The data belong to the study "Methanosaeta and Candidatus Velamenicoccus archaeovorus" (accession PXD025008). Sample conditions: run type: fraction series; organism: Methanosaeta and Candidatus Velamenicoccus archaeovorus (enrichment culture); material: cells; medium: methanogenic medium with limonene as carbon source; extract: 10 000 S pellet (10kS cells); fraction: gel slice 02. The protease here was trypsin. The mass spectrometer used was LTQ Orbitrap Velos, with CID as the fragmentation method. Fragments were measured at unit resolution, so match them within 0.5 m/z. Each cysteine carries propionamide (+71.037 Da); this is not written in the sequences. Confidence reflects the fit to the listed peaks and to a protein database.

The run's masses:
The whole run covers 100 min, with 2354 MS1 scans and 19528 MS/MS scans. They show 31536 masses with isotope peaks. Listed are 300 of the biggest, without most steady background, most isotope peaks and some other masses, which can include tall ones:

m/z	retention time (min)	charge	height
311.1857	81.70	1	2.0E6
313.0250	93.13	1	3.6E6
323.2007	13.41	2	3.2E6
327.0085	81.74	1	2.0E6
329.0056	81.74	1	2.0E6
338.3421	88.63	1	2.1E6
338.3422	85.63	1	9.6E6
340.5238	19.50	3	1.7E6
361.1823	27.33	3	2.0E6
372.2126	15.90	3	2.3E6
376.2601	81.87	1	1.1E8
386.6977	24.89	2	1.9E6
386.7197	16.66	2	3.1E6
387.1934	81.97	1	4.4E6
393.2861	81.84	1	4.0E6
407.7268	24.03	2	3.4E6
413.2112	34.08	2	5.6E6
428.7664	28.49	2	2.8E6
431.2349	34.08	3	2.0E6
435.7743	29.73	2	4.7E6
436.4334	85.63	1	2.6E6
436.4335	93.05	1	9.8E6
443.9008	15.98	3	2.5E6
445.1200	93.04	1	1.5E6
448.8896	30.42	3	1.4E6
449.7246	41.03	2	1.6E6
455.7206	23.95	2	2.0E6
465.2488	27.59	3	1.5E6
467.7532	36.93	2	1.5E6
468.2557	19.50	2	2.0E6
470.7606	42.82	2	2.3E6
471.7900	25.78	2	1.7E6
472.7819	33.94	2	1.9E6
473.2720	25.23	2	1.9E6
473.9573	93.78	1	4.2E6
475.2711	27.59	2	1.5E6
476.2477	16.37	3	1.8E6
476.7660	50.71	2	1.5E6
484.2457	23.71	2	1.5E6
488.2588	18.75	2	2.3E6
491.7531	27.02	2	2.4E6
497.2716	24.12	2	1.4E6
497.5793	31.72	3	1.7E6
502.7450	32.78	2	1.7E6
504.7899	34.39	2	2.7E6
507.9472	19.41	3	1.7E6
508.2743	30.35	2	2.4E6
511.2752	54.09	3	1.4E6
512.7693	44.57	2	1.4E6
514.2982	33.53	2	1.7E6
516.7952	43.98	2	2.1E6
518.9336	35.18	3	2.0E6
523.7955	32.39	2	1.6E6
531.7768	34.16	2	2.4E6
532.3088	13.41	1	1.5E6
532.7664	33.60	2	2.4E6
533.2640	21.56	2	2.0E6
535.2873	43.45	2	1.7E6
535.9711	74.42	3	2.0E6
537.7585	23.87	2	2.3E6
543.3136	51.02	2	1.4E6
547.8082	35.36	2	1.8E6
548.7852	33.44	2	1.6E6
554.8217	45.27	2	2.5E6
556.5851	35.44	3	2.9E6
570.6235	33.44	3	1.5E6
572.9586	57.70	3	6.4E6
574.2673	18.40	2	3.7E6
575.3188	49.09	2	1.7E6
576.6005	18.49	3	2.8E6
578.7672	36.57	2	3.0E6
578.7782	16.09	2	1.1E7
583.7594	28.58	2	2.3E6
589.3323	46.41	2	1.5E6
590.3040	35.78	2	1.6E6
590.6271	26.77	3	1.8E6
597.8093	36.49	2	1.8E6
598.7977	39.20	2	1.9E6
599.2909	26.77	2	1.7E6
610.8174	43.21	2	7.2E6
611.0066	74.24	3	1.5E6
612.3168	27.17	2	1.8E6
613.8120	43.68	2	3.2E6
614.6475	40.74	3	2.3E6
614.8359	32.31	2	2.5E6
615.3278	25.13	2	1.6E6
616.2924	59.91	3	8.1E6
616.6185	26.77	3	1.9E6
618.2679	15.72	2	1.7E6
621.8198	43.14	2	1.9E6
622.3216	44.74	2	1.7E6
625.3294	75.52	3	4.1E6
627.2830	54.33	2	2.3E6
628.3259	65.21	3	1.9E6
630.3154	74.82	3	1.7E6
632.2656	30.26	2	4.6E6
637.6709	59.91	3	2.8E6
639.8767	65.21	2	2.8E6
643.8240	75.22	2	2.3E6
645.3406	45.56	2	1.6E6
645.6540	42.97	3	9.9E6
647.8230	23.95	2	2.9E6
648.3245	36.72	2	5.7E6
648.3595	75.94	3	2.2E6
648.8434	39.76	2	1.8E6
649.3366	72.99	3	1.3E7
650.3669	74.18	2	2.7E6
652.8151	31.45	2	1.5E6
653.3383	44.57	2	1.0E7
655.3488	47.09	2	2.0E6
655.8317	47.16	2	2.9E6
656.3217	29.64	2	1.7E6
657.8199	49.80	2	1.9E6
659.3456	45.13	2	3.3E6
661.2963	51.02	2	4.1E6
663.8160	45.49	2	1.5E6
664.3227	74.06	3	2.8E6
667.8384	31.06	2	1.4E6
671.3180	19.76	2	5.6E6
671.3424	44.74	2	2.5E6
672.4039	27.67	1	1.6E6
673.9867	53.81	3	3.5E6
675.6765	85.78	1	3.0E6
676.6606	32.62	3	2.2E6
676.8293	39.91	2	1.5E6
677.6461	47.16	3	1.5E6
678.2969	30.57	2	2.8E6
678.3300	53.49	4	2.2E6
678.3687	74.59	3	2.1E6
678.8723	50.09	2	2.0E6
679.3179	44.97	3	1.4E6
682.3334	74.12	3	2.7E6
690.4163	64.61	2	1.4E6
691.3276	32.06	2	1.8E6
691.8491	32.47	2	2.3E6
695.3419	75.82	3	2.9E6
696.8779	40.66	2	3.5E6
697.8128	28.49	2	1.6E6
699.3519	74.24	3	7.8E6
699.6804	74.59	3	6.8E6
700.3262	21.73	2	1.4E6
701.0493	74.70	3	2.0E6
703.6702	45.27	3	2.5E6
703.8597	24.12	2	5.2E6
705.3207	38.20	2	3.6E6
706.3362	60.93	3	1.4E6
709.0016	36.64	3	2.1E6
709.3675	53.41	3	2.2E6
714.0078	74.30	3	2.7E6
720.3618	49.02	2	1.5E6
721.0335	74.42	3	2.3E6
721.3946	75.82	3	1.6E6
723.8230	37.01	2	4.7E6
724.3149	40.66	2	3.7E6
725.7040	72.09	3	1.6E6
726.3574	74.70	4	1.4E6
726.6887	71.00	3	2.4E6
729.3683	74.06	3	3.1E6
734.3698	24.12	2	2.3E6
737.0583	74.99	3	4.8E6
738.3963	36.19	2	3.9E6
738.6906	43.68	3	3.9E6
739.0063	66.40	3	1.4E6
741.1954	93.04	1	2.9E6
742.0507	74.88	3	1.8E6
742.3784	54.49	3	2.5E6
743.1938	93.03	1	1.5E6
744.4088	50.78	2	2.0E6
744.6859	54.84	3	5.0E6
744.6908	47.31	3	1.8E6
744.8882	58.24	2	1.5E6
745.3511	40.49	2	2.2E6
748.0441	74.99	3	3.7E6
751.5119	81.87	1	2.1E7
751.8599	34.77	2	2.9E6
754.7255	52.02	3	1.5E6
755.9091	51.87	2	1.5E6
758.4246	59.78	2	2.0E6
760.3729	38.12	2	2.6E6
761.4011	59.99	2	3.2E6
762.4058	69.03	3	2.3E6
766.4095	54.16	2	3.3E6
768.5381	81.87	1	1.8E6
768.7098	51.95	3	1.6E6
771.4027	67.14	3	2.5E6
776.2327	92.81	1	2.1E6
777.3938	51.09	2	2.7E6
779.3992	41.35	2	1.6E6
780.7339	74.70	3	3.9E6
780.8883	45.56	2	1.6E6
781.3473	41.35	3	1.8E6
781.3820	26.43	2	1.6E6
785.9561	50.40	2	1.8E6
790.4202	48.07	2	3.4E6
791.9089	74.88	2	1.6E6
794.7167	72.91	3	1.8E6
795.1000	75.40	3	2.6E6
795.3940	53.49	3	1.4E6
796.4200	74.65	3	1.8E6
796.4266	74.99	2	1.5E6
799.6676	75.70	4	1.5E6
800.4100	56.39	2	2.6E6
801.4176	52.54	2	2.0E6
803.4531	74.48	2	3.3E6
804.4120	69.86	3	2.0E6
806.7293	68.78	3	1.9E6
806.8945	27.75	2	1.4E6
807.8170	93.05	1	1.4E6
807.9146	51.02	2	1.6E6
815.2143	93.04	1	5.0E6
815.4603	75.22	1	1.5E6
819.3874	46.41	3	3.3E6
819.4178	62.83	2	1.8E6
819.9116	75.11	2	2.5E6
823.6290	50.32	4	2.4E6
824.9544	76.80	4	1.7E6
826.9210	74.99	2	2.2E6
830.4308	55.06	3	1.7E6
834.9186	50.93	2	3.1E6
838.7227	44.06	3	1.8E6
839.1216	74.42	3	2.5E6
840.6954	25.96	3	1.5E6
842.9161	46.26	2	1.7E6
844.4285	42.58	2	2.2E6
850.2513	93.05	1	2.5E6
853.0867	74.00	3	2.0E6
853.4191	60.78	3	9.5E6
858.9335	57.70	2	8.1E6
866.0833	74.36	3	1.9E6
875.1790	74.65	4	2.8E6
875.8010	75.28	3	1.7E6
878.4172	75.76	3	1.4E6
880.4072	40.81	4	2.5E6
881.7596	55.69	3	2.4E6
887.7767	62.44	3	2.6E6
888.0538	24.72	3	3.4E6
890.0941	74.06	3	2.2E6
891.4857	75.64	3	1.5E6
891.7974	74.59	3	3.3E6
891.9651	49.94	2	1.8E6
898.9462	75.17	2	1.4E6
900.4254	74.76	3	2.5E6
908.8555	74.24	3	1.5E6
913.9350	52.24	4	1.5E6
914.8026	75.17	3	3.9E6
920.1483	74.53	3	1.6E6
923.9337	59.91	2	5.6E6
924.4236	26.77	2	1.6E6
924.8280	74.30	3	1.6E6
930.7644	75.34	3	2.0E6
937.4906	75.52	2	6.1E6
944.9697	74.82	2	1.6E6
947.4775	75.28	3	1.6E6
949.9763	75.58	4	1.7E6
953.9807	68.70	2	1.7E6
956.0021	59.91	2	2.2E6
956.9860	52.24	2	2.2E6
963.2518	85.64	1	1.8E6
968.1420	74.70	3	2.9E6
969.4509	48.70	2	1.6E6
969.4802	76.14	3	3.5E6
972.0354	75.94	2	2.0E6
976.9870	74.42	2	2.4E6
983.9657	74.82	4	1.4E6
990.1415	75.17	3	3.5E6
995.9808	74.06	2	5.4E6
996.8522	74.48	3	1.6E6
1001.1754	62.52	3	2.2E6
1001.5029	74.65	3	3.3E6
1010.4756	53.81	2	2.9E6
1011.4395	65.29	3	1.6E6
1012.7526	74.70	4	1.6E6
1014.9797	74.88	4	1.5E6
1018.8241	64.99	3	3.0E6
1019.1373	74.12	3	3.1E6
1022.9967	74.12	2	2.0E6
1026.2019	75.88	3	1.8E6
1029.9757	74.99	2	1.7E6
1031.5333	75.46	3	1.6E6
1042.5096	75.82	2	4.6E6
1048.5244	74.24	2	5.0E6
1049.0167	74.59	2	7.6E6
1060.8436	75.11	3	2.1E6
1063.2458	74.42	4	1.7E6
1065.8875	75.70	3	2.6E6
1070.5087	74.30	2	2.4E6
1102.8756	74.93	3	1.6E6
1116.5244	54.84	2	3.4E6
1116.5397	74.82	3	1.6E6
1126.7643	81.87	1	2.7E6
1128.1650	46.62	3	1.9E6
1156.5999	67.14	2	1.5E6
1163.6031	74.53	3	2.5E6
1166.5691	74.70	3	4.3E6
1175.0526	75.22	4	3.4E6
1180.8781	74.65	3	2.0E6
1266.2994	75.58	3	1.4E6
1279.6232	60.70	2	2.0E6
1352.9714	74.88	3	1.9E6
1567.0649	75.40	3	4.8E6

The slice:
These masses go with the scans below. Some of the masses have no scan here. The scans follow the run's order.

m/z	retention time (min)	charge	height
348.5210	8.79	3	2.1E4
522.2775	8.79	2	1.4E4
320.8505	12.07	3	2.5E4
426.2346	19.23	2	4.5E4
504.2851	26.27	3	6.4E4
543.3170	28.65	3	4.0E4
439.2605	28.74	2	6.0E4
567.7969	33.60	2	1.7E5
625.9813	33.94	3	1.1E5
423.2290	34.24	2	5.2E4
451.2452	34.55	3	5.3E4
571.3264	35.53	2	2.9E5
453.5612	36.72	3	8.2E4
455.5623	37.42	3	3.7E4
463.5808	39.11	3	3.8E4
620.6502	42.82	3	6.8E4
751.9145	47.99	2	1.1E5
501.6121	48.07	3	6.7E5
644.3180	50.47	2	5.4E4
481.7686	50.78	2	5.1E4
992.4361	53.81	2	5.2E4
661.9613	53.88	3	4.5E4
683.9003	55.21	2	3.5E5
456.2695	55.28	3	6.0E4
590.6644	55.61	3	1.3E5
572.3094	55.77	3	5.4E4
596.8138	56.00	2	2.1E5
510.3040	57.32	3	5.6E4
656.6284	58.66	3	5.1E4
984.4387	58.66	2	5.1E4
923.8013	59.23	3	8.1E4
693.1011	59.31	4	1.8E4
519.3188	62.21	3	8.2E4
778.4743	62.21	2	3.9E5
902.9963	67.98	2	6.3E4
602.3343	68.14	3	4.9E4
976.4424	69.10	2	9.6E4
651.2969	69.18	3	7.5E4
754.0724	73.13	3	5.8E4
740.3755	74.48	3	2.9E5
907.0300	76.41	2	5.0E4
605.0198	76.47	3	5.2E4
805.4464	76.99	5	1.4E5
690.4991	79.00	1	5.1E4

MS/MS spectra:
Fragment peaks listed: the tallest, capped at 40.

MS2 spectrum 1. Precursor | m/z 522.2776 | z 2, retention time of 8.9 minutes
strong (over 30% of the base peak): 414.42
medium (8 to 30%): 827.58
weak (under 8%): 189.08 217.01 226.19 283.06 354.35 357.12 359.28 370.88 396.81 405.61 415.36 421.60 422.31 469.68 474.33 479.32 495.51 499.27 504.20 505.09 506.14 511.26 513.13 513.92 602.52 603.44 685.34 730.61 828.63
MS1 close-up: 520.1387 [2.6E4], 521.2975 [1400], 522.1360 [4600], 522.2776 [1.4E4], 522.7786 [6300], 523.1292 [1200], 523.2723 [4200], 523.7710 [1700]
Likeliest peptide: SEPQKDAIR (0.95)
Labelled peaks:
m/z 359.28: y3
m/z 414.42: y7++
m/z 474.33: y4
m/z 602.52: y5
m/z 603.44: y5 13C
m/z 685.34: b6
m/z 730.61: y6
m/z 827.58: y7
m/z 828.63: y7 13C

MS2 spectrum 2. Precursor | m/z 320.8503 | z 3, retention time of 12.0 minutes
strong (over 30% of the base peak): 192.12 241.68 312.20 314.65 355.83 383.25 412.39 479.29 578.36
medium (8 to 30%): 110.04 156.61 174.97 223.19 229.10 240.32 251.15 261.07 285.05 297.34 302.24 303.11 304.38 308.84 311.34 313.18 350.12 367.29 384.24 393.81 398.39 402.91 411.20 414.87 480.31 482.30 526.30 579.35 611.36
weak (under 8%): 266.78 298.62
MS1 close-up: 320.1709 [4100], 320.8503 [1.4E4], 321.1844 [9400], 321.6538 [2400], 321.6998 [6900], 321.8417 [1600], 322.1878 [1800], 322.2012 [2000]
Likeliest peptide: HLVEVAHR (0.99)
Labelled peaks:
m/z 110.04: immonium H
m/z 156.61: y2++
m/z 192.12: y3++
m/z 223.19: a2
m/z 240.32: b4++
m/z 241.68: y4++
m/z 251.15: b2
m/z 312.20: y2
m/z 355.83: y6++
m/z 383.25: y3
m/z 384.24: y3 13C
m/z 393.81: b7++
m/z 412.39: y7++
m/z 479.29: b4
m/z 480.31: b4 13C
m/z 482.30: y4
m/z 578.36: b5
m/z 579.35: b5 13C
m/z 611.36: y5

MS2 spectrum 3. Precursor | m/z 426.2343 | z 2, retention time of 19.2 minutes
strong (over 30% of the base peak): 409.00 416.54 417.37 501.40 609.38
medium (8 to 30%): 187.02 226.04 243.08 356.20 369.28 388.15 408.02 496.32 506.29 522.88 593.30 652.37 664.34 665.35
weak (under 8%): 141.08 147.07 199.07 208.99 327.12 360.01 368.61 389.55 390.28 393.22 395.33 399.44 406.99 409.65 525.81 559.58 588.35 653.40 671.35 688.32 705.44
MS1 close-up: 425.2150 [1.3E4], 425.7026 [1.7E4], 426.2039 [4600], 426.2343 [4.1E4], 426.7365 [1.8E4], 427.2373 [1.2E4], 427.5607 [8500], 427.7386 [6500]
Likeliest peptide: NQLSYVK (0.99)
Labelled peaks:
m/z 147.07: y1
m/z 226.04: b2-NH3
m/z 243.08: b2
m/z 356.20: b3
m/z 369.28: y6++
m/z 496.32: y4
m/z 588.35: b5-H2O
m/z 609.38: y5
m/z 688.32: b6-NH3
m/z 705.44: b6

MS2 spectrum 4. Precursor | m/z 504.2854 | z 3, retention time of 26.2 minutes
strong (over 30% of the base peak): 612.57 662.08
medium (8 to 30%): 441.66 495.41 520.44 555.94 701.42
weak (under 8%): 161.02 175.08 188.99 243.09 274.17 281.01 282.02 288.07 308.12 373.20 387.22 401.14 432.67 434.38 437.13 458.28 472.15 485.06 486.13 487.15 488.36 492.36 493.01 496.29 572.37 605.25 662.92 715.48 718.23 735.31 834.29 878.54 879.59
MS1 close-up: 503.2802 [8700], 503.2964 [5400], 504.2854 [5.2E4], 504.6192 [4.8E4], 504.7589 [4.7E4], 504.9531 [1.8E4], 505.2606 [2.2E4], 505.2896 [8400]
Likeliest peptide: GMVLAATGSITPHKK (0.99)
Labelled peaks:
m/z 161.02: a2
m/z 188.99: b2
m/z 288.07: b3
m/z 401.14: b4
m/z 434.38: y8++
m/z 441.66: y13+++
m/z 472.15: b5
m/z 520.44: y10++
m/z 555.94: y11++
m/z 612.57: y12++
m/z 662.08: y13++
m/z 701.42: b8

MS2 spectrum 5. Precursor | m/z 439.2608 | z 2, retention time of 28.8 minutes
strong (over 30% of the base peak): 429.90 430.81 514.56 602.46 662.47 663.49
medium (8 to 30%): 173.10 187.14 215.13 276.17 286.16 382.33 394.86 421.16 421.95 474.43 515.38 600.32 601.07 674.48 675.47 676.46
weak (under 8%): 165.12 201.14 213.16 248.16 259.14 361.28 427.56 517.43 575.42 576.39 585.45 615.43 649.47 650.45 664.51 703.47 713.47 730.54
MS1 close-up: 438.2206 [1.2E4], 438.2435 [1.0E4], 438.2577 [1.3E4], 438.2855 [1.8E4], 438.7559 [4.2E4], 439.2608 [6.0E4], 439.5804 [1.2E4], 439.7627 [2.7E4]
Likeliest peptide: FQQLLTK (0.99)
Labelled peaks:
m/z 259.14: b2-NH3
m/z 276.17: b2
m/z 361.28: y3
m/z 429.90: prec-H2O++
m/z 474.43: y4
m/z 517.43: b4
m/z 585.45: y5-NH3
m/z 602.46: y5
m/z 703.47: a6
m/z 730.54: y6

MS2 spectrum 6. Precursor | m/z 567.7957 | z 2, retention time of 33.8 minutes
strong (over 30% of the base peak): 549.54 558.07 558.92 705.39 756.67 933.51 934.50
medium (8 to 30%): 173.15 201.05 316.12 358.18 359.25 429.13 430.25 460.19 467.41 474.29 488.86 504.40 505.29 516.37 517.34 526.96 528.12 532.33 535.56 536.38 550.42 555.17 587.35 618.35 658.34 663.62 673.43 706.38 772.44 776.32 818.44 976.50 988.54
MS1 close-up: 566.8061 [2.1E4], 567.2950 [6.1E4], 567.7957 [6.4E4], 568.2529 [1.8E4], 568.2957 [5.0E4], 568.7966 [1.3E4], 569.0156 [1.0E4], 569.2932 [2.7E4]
Likeliest peptide: ASGM(+15.99)NALDVIK (0.99)
Labelled peaks:
m/z 460.19: b5-NH3 or y8++
m/z 474.29: y4
m/z 488.86: y9++
m/z 532.33: y10++
m/z 558.92: prec-H2O++
m/z 587.35: y5
m/z 658.34: y6
m/z 772.44: y7
m/z 776.32: b8
m/z 976.50: y9
m/z 988.54: b10

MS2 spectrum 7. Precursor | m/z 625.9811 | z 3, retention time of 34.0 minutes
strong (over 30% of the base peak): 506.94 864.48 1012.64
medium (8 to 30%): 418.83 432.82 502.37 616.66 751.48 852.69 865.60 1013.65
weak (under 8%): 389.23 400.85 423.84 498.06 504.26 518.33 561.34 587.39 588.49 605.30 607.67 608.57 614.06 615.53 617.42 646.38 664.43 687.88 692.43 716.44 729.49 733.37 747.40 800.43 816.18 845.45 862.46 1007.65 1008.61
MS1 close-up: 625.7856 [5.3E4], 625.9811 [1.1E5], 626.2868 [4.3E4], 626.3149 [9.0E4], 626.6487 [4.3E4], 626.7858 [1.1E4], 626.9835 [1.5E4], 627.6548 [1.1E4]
Likeliest peptide: TAM(+15.99)KDMGLPDANIQQVK (0.55); TAMKDM(+15.99)GLPDANIQQVK (0.45)
Labelled peaks (best match):
m/z 400.85: y7++
m/z 432.82: b8++
m/z 502.37: y4
m/z 506.94: y9++
m/z 615.53: y5
m/z 687.88: b13++
m/z 729.49: y6
m/z 733.37: b7-H2O
m/z 751.48: b7
m/z 816.18: b15++
m/z 852.69: y15++
m/z 864.48: b8
m/z 1012.64: y9
m/z 1013.65: y9 13C

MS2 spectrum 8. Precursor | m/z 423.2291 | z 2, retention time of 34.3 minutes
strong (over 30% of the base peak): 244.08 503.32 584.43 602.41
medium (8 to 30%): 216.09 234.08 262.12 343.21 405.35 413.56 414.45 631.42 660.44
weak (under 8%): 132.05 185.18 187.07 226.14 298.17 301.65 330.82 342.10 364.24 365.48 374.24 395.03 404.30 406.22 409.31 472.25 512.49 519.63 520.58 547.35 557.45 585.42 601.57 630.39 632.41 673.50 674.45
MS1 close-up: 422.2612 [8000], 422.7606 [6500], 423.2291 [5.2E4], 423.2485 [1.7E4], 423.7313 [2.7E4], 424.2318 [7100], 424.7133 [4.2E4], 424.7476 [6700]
Likeliest peptide: GWVELNK (0.80)
Labelled peaks:
m/z 216.09: a2
m/z 226.14: b2-H2O
m/z 244.08: b2
m/z 343.21: b3
m/z 374.24: y3
m/z 414.45: prec-H2O++
m/z 472.25: b4
m/z 503.32: y4
m/z 602.41: y5

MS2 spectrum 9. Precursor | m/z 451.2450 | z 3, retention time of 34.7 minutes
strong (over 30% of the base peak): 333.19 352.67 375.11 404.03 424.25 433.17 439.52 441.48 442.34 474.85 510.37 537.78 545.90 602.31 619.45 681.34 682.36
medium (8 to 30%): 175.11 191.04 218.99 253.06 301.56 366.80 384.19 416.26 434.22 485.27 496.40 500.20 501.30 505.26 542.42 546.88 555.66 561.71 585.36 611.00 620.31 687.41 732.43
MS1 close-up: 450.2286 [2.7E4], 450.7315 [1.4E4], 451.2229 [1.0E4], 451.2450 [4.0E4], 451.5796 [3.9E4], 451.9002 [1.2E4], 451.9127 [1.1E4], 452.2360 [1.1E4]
Likeliest peptide: IKETLFDTAASR (0.99)
Labelled peaks:
m/z 175.11: y1
m/z 333.19: y3
m/z 366.80: b6++
m/z 384.19: y7++
m/z 424.25: b7++
m/z 474.85: b8++
m/z 501.30: b9-H2O++
m/z 505.26: y5
m/z 510.37: b9++
m/z 545.90: b10++
m/z 555.66: y10++
m/z 585.36: b5
m/z 611.00: y11-H2O++
m/z 732.43: b6

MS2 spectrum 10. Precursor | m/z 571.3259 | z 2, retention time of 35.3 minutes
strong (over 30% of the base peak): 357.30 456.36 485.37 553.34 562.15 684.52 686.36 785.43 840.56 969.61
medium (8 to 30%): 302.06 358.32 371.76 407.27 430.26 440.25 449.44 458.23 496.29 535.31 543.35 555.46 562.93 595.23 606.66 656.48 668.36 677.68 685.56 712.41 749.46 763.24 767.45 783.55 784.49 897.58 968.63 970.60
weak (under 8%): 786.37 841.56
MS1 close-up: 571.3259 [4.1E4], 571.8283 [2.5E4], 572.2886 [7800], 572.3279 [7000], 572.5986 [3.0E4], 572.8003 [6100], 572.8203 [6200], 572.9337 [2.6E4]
Likeliest peptide: TAEGVEVVPLK (0.99)
Labelled peaks:
m/z 302.06: b3
m/z 357.30: y3
m/z 358.32: y3 13C
m/z 430.26: a5
m/z 440.25: b5-H2O
m/z 456.36: y4
m/z 458.23: b5
m/z 485.37: y9++
m/z 555.46: y5
m/z 562.15: prec-H2O++
m/z 668.36: b7-H2O
m/z 684.52: y6
m/z 685.56: y6 13C
m/z 686.36: b7
m/z 767.45: b8-H2O
m/z 783.55: y7
m/z 784.49: y7 13C
m/z 785.43: b8
m/z 786.37: b8 13C
m/z 840.56: y8
m/z 841.56: y8 13C
m/z 969.61: y9
m/z 970.60: y9 13C

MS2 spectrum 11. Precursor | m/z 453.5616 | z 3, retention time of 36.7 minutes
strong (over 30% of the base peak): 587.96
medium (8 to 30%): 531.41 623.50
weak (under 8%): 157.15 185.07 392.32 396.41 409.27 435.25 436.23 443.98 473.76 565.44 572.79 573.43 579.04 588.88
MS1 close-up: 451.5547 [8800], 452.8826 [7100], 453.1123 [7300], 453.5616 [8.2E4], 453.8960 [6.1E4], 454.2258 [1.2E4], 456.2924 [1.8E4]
Likeliest peptide: LAIDEDHLYNR (0.99)
Labelled peaks:
m/z 185.07: b2
m/z 392.32: y9+++
m/z 435.25: y3-NH3
m/z 531.41: y8++
m/z 579.04: y9-H2O++
m/z 587.96: y9++
m/z 623.50: y10++

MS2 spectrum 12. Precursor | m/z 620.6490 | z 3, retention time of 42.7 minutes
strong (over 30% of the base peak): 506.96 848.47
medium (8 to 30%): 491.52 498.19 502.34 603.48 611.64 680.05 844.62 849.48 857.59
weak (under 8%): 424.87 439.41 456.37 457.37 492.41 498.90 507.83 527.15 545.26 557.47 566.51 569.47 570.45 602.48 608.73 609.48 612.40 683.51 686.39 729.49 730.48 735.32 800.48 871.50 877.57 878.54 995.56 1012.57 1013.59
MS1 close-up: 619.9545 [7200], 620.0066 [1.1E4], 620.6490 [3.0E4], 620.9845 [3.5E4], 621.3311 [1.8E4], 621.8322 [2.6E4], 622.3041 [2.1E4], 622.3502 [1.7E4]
Likeliest peptide: TAMKDMGLPDANIQQVK (0.90)
Labelled peaks:
m/z 424.87: b8++
m/z 502.34: y4
m/z 506.96: y9++
m/z 680.05: b13++
m/z 729.49: y6
m/z 730.48: y6 13C
m/z 735.32: b7
m/z 800.48: y7
m/z 844.62: y15++
m/z 848.47: b8
m/z 849.48: b8 13C
m/z 857.59: b16++
m/z 995.56: y9-NH3
m/z 1012.57: y9
m/z 1013.59: y9 13C

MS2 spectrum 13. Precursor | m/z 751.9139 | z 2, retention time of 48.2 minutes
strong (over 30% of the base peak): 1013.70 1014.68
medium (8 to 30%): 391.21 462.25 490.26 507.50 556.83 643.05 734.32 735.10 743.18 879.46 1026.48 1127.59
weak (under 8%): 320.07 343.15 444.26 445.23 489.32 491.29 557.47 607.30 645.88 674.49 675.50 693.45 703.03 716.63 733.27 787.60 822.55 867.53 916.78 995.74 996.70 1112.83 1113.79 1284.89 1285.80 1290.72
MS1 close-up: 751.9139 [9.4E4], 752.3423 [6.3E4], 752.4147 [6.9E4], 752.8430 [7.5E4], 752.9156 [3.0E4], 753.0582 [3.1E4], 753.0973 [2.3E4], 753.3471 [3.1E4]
Likeliest peptide: AFGDVPEIANTLKK (0.99)
Labelled peaks:
m/z 391.21: b4
m/z 462.25: a5
m/z 489.32: y4
m/z 490.26: b5
m/z 491.29: b5 13C
m/z 507.50: y9++
m/z 556.83: y10++
m/z 643.05: y12++
m/z 674.49: y6
m/z 675.50: y6 13C
m/z 743.18: prec-H2O++
m/z 787.60: y7
m/z 916.78: y8
m/z 995.74: y9-H2O
m/z 1013.70: y9
m/z 1014.68: y9 13C
m/z 1112.83: y10
m/z 1113.79: y10 13C
m/z 1284.89: y12
m/z 1285.80: y12 13C

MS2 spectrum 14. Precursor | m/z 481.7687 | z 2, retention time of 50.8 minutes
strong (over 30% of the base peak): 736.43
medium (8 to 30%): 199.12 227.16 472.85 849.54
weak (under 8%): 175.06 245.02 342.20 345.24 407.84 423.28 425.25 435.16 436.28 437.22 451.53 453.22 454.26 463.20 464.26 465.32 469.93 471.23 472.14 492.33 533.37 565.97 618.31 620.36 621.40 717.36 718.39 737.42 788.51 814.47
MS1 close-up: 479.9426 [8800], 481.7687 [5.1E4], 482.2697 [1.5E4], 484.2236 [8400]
Likeliest peptide: LLDEFGLR (0.98)
Labelled peaks:
m/z 199.12: a2
m/z 227.16: b2
m/z 342.20: b3
m/z 345.24: y3
m/z 425.25: y7++
m/z 471.23: b4
m/z 472.14: b4 13C
m/z 472.85: prec-H2O++
m/z 492.33: y4
m/z 618.31: b5
m/z 621.40: y5
m/z 736.43: y6
m/z 737.42: y6 13C
m/z 849.54: y7

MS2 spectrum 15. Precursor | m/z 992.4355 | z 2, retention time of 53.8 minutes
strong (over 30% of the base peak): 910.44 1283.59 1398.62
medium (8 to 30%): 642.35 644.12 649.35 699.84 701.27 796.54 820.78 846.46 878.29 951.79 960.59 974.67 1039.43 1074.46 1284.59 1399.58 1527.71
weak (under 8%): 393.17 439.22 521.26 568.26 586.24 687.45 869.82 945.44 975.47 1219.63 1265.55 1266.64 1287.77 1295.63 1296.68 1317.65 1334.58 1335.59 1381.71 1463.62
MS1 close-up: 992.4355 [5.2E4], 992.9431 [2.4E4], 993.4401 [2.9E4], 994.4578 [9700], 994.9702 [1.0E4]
Likeliest peptide: EVDLEDPFENM(+15.99)GAQM(+15.99)VK (0.99)
Labelled peaks:
m/z 393.17: y3
m/z 439.22: b4-H2O
m/z 521.26: y4
m/z 568.26: b5-H2O
m/z 586.24: b5
m/z 642.35: y11++
m/z 649.35: y6
m/z 699.84: y12++
m/z 701.27: b6
m/z 796.54: y7
m/z 820.78: y14++
m/z 878.29: y15++
m/z 910.44: y8
m/z 945.44: b8
m/z 1039.43: y9
m/z 1074.46: b9
m/z 1265.55: y11-H2O
m/z 1283.59: y11
m/z 1284.59: y11 13C
m/z 1317.65: b11-H2O
m/z 1335.59: b11
m/z 1381.71: y12-NH3
m/z 1398.62: y12
m/z 1399.58: y12 13C
m/z 1463.62: b13
m/z 1527.71: y13

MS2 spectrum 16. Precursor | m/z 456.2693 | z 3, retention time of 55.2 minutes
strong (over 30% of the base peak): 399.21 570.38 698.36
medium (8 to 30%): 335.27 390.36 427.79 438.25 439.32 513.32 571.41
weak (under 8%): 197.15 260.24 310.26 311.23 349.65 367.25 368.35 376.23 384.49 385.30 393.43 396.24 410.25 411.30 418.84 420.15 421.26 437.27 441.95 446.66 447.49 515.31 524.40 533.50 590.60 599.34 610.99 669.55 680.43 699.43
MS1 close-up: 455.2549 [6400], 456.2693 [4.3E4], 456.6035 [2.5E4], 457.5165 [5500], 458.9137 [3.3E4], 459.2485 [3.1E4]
Likeliest peptide: QEIIDVVGGPVLK (0.99)
Labelled peaks:
m/z 260.24: y2
m/z 335.27: y7++
m/z 390.36: b7-H2O++
m/z 399.21: b7++
m/z 427.79: b8++
m/z 438.25: y4-H2O
m/z 513.32: y5
m/z 570.38: y6
m/z 571.41: y6 13C
m/z 599.34: b5
m/z 669.55: y7
m/z 680.43: b6-H2O
m/z 698.36: b6
m/z 699.43: b6 13C

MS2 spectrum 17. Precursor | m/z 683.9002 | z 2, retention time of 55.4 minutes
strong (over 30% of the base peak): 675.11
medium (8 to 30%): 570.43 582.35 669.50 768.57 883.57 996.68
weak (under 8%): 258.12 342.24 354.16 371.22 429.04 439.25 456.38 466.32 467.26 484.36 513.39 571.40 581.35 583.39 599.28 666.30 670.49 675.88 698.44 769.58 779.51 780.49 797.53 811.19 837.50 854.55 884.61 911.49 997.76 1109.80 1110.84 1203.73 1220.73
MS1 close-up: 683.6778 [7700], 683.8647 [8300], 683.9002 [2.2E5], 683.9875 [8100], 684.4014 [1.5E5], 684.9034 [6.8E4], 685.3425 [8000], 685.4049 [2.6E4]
The same neutral mass as scan 16, in a different charge state and at about the same time. Recurring here: scan 16's b6, y5, y6 and y7.
Likeliest peptide: QEIIDVVGGPVLK (0.99)
Labelled peaks:
m/z 258.12: b2
m/z 354.16: b3-NH3
m/z 371.22: b3
m/z 466.32: b4-H2O
m/z 467.26: b4-NH3
m/z 484.36: b4
m/z 513.39: y5
m/z 570.43: y6
m/z 581.35: b5-H2O
m/z 582.35: b5-NH3
m/z 583.39: b5-NH3 13C
m/z 669.50: y7
m/z 675.11: prec-H2O++
m/z 698.44: b6
m/z 768.57: y8
m/z 779.51: b7-H2O
m/z 780.49: b7-NH3
m/z 797.53: b7
m/z 837.50: b8-NH3
m/z 854.55: b8
m/z 883.57: y9
m/z 884.61: y9 13C
m/z 996.68: y10
m/z 997.76: y10 13C
m/z 1109.80: y11
m/z 1110.84: y11 13C
m/z 1203.73: b12-NH3

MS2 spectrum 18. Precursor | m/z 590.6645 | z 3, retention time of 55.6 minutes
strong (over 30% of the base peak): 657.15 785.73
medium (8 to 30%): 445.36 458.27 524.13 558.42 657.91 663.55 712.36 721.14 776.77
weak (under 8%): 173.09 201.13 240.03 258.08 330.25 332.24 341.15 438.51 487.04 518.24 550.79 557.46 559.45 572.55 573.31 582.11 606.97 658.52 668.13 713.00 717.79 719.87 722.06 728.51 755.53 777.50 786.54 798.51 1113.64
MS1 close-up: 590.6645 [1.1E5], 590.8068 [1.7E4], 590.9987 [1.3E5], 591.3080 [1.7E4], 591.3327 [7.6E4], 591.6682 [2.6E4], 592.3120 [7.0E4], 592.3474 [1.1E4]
Likeliest peptide: SLEQPDKPFAVILGGAK (0.99)
Labelled peaks:
m/z 173.09: a2
m/z 330.25: b3
m/z 332.24: y4
m/z 445.36: y5
m/z 458.27: b4
m/z 487.04: y10++
m/z 524.13: y15+++
m/z 550.79: y11++
m/z 557.46: b10++
m/z 558.42: y6
m/z 559.45: y6 13C
m/z 606.97: b11++
m/z 657.15: y13++
m/z 663.55: b12++
m/z 712.36: y14-NH3++ or y14-H2O++
m/z 719.87: b13++
m/z 721.14: y14++
m/z 728.51: y8
m/z 776.77: b15++ or y15-H2O++
m/z 785.73: y15++
m/z 798.51: b7
m/z 1113.64: b10

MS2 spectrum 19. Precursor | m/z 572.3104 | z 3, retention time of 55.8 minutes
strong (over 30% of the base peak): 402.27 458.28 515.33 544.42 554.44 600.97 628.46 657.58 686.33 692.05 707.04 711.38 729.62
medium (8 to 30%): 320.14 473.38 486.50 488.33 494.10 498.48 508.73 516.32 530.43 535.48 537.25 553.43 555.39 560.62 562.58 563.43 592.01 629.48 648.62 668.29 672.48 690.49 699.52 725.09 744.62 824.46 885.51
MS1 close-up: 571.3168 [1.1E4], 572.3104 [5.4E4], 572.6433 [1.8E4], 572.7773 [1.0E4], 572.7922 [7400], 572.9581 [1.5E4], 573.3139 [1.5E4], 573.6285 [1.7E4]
Likeliest peptide: GLDKVDEQMALLVQR (0.99)
Labelled peaks:
m/z 402.27: y3
m/z 508.73: b9++
m/z 515.33: y4
m/z 516.32: y4 13C
m/z 535.48: b10-H2O++ or y9-H2O++
m/z 544.42: b10++ or y9++
m/z 592.01: b11-H2O++
m/z 600.97: b11++
m/z 628.46: y5
m/z 629.48: y5 13C
m/z 648.62: b12-H2O++
m/z 657.58: b12++
m/z 699.52: y6
m/z 707.04: b13++
m/z 885.51: b8

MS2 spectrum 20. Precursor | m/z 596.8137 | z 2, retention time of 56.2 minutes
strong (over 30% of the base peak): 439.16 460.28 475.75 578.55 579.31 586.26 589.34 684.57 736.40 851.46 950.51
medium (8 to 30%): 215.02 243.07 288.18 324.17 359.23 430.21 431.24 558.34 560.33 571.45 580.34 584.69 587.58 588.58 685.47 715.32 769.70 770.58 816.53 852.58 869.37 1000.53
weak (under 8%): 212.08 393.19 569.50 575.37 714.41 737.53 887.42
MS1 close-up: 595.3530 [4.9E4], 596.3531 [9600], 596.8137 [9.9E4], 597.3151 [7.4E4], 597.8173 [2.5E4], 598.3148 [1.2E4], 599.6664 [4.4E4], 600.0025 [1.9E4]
Likeliest peptide: EIVDFETALR (0.99)
Labelled peaks:
m/z 215.02: a2
m/z 243.07: b2
m/z 288.18: y2
m/z 324.17: b3-H2O
m/z 359.23: y3
m/z 439.16: b4-H2O
m/z 460.28: y4
m/z 475.75: y8++
m/z 586.26: b5-H2O
m/z 589.34: y5
m/z 715.32: b6-H2O
m/z 736.40: y6
m/z 737.53: y6 13C
m/z 851.46: y7
m/z 852.58: y7 13C
m/z 887.42: b8-H2O
m/z 950.51: y8
m/z 1000.53: b9-H2O

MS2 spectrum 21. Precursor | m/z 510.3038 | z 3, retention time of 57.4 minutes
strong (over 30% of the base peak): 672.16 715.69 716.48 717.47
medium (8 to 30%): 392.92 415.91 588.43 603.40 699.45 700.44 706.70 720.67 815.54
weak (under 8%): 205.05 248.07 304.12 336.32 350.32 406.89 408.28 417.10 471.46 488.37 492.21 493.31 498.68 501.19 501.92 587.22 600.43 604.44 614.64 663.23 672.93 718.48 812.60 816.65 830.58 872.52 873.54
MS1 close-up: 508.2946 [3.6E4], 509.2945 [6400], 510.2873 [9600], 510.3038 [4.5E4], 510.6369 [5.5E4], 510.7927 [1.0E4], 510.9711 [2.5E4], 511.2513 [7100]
Likeliest peptide: VSDKIGVIENLLTK (0.99)
Labelled peaks:
m/z 248.07: y2
m/z 415.91: y7++
m/z 588.43: y5
m/z 600.43: b6
m/z 614.64: y11++
m/z 672.16: y12++
m/z 699.45: b7
m/z 700.44: b7 13C
m/z 706.70: y13-H2O++
m/z 715.69: y13++
m/z 812.60: b8
m/z 830.58: y7

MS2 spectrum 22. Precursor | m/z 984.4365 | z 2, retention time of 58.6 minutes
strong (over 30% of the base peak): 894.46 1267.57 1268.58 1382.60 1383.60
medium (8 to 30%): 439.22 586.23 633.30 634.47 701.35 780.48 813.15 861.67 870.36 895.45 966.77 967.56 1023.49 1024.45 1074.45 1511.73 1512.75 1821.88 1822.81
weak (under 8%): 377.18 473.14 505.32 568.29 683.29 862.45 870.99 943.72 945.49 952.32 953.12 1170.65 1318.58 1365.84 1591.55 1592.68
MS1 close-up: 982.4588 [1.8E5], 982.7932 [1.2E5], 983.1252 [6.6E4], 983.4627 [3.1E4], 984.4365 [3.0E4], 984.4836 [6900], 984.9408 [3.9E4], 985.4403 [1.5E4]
Against scan 15, the neutral mass is about 16.00 Da lighter. Recurring here: that scan's b5, b6, b8 and b9. Shifted by that mass: scan 15's y3 to 377.18, y4 to 505.32, y6 to 633.30, y7 to 780.48, y8 to 894.46.
Likeliest peptide: EVDLEDPFENM(+15.99)GAQMVK (0.99)
Labelled peaks:
m/z 377.18: y3
m/z 439.22: b4-H2O
m/z 505.32: y4
m/z 568.29: b5-H2O
m/z 586.23: b5
m/z 633.30: y6
m/z 634.47: y11++
m/z 683.29: b6-H2O
m/z 701.35: b6
m/z 780.48: y7
m/z 813.15: y14++
m/z 861.67: y15-H2O++
m/z 870.36: y15++
m/z 894.46: y8
m/z 895.45: y8 13C
m/z 945.49: b8
m/z 1023.49: y9
m/z 1024.45: y9 13C
m/z 1074.45: b9
m/z 1267.57: y11
m/z 1268.58: y11 13C
m/z 1318.58: b11-NH3
m/z 1382.60: y12
m/z 1383.60: y12 13C
m/z 1511.73: y13
m/z 1512.75: y13 13C
m/z 1591.55: b14
m/z 1592.68: b14 13C
m/z 1821.88: b16
m/z 1822.81: b16 13C

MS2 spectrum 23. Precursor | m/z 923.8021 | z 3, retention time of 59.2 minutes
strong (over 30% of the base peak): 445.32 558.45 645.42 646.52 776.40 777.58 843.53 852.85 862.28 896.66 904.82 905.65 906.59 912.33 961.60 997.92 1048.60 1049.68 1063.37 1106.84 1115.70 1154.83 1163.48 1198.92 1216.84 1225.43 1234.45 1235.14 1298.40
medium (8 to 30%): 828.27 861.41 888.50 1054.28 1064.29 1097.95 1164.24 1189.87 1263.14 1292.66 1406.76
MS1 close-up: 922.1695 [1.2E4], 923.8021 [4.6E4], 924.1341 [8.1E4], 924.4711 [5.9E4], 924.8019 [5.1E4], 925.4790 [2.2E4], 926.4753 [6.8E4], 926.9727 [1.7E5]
Likeliest peptide: KLTPLTAYQVTFNDESGQMSIAAGAR (0.99)
Labelled peaks:
m/z 445.32: y5
m/z 558.45: y6
m/z 645.42: y7
m/z 646.52: y7 13C
m/z 776.40: y8
m/z 828.27: y16++
m/z 861.41: b15++
m/z 888.50: b8
m/z 961.60: y10
m/z 997.92: b18++
m/z 1048.60: y11
m/z 1049.68: y11 13C
m/z 1054.28: b19-H2O++
m/z 1063.37: b19++
m/z 1097.95: b20-H2O++ or b20-NH3++
m/z 1106.84: b20++
m/z 1115.70: b10
m/z 1163.48: b21++
m/z 1189.87: b22-H2O++
m/z 1198.92: b22++
m/z 1216.84: b11
m/z 1234.45: b23++
m/z 1292.66: y13
m/z 1298.40: b25++
m/z 1406.76: y14

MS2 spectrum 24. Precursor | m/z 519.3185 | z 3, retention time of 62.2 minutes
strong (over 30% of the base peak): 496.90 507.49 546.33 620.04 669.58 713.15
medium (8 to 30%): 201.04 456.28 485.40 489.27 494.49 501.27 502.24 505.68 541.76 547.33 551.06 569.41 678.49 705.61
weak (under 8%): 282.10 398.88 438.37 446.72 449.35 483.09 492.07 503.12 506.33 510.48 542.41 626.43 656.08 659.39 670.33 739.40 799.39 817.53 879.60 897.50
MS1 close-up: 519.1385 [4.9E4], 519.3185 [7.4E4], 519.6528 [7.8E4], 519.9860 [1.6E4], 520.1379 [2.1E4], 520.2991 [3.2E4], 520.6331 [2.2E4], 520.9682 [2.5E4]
Likeliest peptide: ISVGVIGLGTIGSGVVK (0.99)
Labelled peaks:
m/z 201.04: b2
m/z 282.10: b3-H2O
m/z 398.88: b9++
m/z 438.37: b5-H2O
m/z 449.35: b10++
m/z 456.28: b5
m/z 485.40: y11-H2O++
m/z 489.27: y5
m/z 494.49: y11++
m/z 496.90: b11-H2O++
m/z 505.68: b11++
m/z 541.76: y12-H2O++
m/z 546.33: y6
m/z 547.33: y6 13C
m/z 551.06: y12++
m/z 569.41: b6
m/z 620.04: y14-H2O++
m/z 626.43: b7
m/z 656.08: b15++
m/z 659.39: y7
m/z 669.58: y15-H2O++
m/z 678.49: y15++
m/z 705.61: b16++
m/z 713.15: y16-H2O++
m/z 739.40: b8
m/z 817.53: y9
m/z 879.60: b10-H2O
m/z 897.50: b10

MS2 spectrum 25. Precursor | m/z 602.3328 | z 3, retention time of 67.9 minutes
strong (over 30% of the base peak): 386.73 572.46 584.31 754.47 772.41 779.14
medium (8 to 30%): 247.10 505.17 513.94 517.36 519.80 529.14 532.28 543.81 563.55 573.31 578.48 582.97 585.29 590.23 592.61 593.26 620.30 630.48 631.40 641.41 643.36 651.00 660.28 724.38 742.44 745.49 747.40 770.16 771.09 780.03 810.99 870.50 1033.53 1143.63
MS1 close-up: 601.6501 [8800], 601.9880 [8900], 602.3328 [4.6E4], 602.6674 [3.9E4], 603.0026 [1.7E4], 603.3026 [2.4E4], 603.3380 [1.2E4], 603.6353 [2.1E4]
Likeliest peptide: ALIPFVTAGYPGLGATEK (0.90)
Labelled peaks:
m/z 386.73: y8++
m/z 505.17: y5
m/z 517.36: b10++
m/z 532.28: y11++
m/z 582.97: y12++
m/z 641.41: b6
m/z 651.00: b13++
m/z 724.38: b7-H2O
m/z 742.44: b7
m/z 745.49: y15-H2O++
m/z 754.47: y15++
m/z 772.41: y8
m/z 810.99: y16++
m/z 870.50: b9
m/z 1033.53: b10

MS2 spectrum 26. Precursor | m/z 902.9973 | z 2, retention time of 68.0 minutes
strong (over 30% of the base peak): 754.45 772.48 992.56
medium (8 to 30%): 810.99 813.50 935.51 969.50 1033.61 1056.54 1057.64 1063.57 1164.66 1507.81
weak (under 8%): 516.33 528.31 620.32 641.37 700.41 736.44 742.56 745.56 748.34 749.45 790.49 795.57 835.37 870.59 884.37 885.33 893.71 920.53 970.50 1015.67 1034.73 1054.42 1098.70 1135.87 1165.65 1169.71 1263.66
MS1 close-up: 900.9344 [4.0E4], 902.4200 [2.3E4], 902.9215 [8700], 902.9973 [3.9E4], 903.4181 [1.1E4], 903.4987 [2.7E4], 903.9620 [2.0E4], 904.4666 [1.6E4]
Same neutral mass as scan 25, in a different charge state and at about the same time. The peaks in common include that scan's b6, b7, b9, b10, y8 and y16++.
Likeliest peptide: ALIPFVTAGYPGLGATEK (0.90)
Labelled peaks:
m/z 641.37: b6
m/z 742.56: b7
m/z 745.56: y15-H2O++
m/z 754.45: y15++ or y8-H2O
m/z 772.48: y8
m/z 795.57: b8-H2O
m/z 810.99: y16++
m/z 813.50: b8
m/z 870.59: b9
m/z 935.51: y9
m/z 992.56: y10
m/z 1015.67: b10-H2O
m/z 1033.61: b10
m/z 1034.73: b10 13C
m/z 1063.57: y11
m/z 1164.66: y12
m/z 1165.65: y12 13C
m/z 1169.71: b12-H2O
m/z 1263.66: y13
m/z 1507.81: y15

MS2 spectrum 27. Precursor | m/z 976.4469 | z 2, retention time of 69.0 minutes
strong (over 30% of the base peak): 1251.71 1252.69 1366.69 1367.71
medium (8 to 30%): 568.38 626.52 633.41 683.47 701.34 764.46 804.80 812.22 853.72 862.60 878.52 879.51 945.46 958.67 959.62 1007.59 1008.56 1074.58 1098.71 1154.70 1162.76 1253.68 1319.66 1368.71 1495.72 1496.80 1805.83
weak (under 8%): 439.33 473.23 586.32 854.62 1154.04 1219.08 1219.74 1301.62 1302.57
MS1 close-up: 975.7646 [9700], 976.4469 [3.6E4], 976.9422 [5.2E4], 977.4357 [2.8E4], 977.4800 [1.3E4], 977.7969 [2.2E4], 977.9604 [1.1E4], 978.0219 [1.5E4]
Compared with scan 22, this peptide measures about 15.98 Da lighter. Recurring here: scan 22's b5, b6, b8, b9 and y6. Moved by the same mass: that scan's b16 to 1805.83, y7 to 764.46, y8 to 878.52, y9 to 1007.59, y11 to 1251.71.
Likeliest peptide: EVDLEDPFENMGAQMVK (0.99)
Labelled peaks:
m/z 439.33: b4-H2O
m/z 568.38: b5-H2O
m/z 586.32: b5
m/z 626.52: y11++
m/z 633.41: y6
m/z 683.47: b6-H2O
m/z 701.34: b6
m/z 764.46: y7
m/z 804.80: y14++
m/z 862.60: y15++
m/z 878.52: y8
m/z 879.51: y8 13C
m/z 945.46: b8
m/z 1007.59: y9
m/z 1008.56: y9 13C
m/z 1074.58: b9
m/z 1154.70: y10
m/z 1251.71: y11
m/z 1252.69: y11 13C
m/z 1301.62: b11-H2O
m/z 1319.66: b11
m/z 1366.69: y12
m/z 1367.71: y12 13C
m/z 1495.72: y13
m/z 1496.80: y13 13C
m/z 1805.83: b16

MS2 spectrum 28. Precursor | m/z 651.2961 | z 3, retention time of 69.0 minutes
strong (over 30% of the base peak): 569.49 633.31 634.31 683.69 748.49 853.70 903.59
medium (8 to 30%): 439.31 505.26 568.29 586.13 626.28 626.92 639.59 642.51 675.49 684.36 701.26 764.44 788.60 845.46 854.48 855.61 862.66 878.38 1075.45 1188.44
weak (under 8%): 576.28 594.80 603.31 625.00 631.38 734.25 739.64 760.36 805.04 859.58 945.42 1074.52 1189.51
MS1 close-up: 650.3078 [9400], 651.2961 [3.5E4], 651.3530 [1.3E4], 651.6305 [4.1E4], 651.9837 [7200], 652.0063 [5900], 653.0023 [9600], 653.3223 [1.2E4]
The same neutral mass as scan 27, at another charge and at about the same time. Shared peaks include that scan's b8, b9, y6, y7, y8, y11++, y14++ and y15++.
Likeliest peptide: EVDLEDPFENMGAQMVK (0.99)
Labelled peaks:
m/z 505.26: y4
m/z 568.29: b5-H2O
m/z 576.28: y5
m/z 594.80: b10++
m/z 626.28: y11++
m/z 633.31: y6
m/z 634.31: y6 13C
m/z 683.69: y12++
m/z 701.26: b6
m/z 748.49: y13++
m/z 764.44: y7
m/z 788.60: b14++
m/z 805.04: y14++
m/z 853.70: b15++
m/z 862.66: y15++
m/z 878.38: y8
m/z 903.59: b16++
m/z 945.42: b8
m/z 1074.52: b9
m/z 1188.44: b10
m/z 1189.51: b10 13C

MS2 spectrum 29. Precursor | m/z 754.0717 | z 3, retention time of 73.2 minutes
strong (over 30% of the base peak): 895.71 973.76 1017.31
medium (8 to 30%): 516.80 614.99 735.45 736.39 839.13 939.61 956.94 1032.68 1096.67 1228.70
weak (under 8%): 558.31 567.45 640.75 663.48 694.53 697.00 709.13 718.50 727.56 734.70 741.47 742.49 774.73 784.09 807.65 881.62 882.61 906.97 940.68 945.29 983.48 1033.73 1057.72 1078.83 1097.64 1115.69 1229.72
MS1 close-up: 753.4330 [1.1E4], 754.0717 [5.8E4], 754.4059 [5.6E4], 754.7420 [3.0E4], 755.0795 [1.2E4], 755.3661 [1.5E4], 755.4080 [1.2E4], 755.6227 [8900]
Likeliest peptide: NLSGVIEMDRLPGAIFVVDSK (0.99)
Labelled peaks:
m/z 516.80: y10++ or y14+++
m/z 558.31: b10++
m/z 567.45: b6-NH3
m/z 614.99: b11++
m/z 663.48: b12++
m/z 694.53: y6
m/z 709.13: y13++
m/z 727.56: b14++
m/z 774.73: y14++
m/z 784.09: b15++
m/z 807.65: y7
m/z 839.13: y15++
m/z 895.71: y16++
m/z 906.97: b17++
m/z 945.29: y17++
m/z 956.94: b18++
m/z 973.76: y18++
m/z 1017.31: y19++
m/z 1032.68: y10
m/z 1033.73: y10 13C
m/z 1057.72: b20++
m/z 1115.69: b10
m/z 1228.70: b11
m/z 1229.72: b11 13C

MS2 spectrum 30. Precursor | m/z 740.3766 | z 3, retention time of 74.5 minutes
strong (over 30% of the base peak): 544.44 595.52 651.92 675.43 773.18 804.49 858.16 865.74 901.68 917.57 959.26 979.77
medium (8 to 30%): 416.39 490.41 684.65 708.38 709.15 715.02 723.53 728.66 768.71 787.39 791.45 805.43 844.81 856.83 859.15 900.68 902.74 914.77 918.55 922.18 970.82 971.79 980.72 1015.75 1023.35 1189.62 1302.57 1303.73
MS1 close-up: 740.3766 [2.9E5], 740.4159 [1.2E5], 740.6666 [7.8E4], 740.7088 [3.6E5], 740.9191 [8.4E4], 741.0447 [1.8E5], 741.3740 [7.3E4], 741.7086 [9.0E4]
Likeliest peptide: NFDLSDVQAQAILEMQLQR (0.99)
Labelled peaks:
m/z 416.39: y3
m/z 490.41: b4
m/z 544.44: y4
m/z 595.52: b11++
m/z 651.92: b12++
m/z 675.43: y5
m/z 708.38: b13++
m/z 715.02: y12++
m/z 773.18: b14++
m/z 787.39: y6-NH3
m/z 791.45: b7
m/z 804.49: y6
m/z 805.43: y6 13C
m/z 865.74: y15++
m/z 917.57: y7
m/z 918.55: y7 13C
m/z 922.18: y16++
m/z 959.26: b17++
m/z 979.77: y17++
m/z 1023.35: b18++
m/z 1189.62: b11
m/z 1302.57: b12
m/z 1303.73: b12 13C

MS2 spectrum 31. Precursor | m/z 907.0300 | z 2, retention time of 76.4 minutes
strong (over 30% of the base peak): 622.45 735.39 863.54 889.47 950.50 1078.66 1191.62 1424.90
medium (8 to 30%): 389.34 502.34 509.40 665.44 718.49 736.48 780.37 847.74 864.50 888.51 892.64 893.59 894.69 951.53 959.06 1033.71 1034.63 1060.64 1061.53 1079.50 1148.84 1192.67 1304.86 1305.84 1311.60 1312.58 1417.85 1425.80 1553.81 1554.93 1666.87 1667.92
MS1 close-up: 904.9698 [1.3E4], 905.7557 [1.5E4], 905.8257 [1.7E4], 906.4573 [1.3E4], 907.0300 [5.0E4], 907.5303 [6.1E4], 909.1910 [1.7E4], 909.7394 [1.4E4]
Likeliest peptide: NPLAIILQGIDYLEIK (0.99)
Labelled peaks:
m/z 389.34: y3
m/z 502.34: y4
m/z 509.40: b5
m/z 622.45: b6
m/z 665.44: y5
m/z 718.49: b7-NH3
m/z 735.39: b7
m/z 736.48: b7 13C
m/z 780.37: y6
m/z 863.54: b8
m/z 864.50: b8 13C
m/z 892.64: a9
m/z 893.59: y7
m/z 894.69: y7 13C
m/z 950.50: y8
m/z 951.53: y8 13C
m/z 1033.71: b10
m/z 1034.63: b10 13C
m/z 1060.64: y9-H2O
m/z 1061.53: y9-NH3
m/z 1078.66: y9
m/z 1079.50: y9 13C
m/z 1148.84: b11
m/z 1191.62: y10
m/z 1192.67: y10 13C
m/z 1304.86: y11
m/z 1305.84: y11 13C
m/z 1311.60: b12
m/z 1312.58: b12 13C
m/z 1417.85: y12
m/z 1424.90: b13
m/z 1425.80: b13 13C
m/z 1553.81: b14
m/z 1554.93: b14 13C
m/z 1666.87: b15
m/z 1667.92: b15 13C

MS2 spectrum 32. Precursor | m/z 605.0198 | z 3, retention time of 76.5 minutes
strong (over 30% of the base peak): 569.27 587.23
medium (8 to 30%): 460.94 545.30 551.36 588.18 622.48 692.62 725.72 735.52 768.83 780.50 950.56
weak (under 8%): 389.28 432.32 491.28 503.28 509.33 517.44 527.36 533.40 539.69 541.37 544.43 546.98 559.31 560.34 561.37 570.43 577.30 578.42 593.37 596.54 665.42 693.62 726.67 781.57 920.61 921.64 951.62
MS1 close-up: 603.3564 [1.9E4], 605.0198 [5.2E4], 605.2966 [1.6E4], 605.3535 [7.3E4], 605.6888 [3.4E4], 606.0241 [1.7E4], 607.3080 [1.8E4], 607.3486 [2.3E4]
The same neutral mass as scan 31, at another charge and at about the same time. Shared peaks include that scan's b5, b6, b7, y3, y5, y6 and y8.
Likeliest peptide: NPLAIILQGIDYLEIK (0.99)
Labelled peaks:
m/z 389.28: y3
m/z 432.32: b8++
m/z 460.94: b9++
m/z 509.33: b5
m/z 517.44: b10++
m/z 596.54: y10++
m/z 622.48: b6
m/z 665.42: y5
m/z 735.52: b7
m/z 780.50: y6
m/z 781.57: y6 13C
m/z 920.61: b9
m/z 921.64: b9 13C
m/z 950.56: y8
m/z 951.62: y8 13C

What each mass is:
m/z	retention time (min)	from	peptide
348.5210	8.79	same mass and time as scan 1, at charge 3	SEPQKDAIR
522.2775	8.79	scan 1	SEPQKDAIR
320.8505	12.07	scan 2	HLVEVAHR
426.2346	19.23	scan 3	NQLSYVK
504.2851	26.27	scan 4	GMVLAATGSITPHKK
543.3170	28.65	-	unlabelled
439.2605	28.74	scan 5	FQQLLTK
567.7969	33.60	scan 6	ASGM(+15.99)NALDVIK
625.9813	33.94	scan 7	TAM(+15.99)KDMGLPDANIQQVK (site uncertain)
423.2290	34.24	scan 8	GWVELNK (uncertain)
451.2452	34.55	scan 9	IKETLFDTAASR
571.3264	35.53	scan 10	TAEGVEVVPLK
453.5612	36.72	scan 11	LAIDEDHLYNR
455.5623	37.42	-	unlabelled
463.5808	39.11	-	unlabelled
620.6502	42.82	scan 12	TAMKDMGLPDANIQQVK
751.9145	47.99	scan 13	AFGDVPEIANTLKK
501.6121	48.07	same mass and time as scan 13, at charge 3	AFGDVPEIANTLKK
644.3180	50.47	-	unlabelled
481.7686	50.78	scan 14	LLDEFGLR
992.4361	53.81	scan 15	EVDLEDPFENM(+15.99)GAQM(+15.99)VK
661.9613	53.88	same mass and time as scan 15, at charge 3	EVDLEDPFENM(+15.99)GAQM(+15.99)VK
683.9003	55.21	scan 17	QEIIDVVGGPVLK
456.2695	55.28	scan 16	QEIIDVVGGPVLK
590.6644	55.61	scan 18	SLEQPDKPFAVILGGAK
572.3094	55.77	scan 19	GLDKVDEQMALLVQR
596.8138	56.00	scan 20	EIVDFETALR
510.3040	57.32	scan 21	VSDKIGVIENLLTK
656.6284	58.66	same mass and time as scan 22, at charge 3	EVDLEDPFENM(+15.99)GAQMVK
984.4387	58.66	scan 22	EVDLEDPFENM(+15.99)GAQMVK
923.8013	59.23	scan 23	KLTPLTAYQVTFNDESGQMSIAAGAR
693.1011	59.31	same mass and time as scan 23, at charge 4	KLTPLTAYQVTFNDESGQMSIAAGAR
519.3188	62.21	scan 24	ISVGVIGLGTIGSGVVK
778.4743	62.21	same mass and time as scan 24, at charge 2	ISVGVIGLGTIGSGVVK
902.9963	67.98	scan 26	ALIPFVTAGYPGLGATEK
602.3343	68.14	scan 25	ALIPFVTAGYPGLGATEK
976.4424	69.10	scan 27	EVDLEDPFENMGAQMVK
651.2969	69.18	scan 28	EVDLEDPFENMGAQMVK
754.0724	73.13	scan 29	NLSGVIEMDRLPGAIFVVDSK
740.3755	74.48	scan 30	NFDLSDVQAQAILEMQLQR
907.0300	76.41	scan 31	NPLAIILQGIDYLEIK
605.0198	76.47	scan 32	NPLAIILQGIDYLEIK
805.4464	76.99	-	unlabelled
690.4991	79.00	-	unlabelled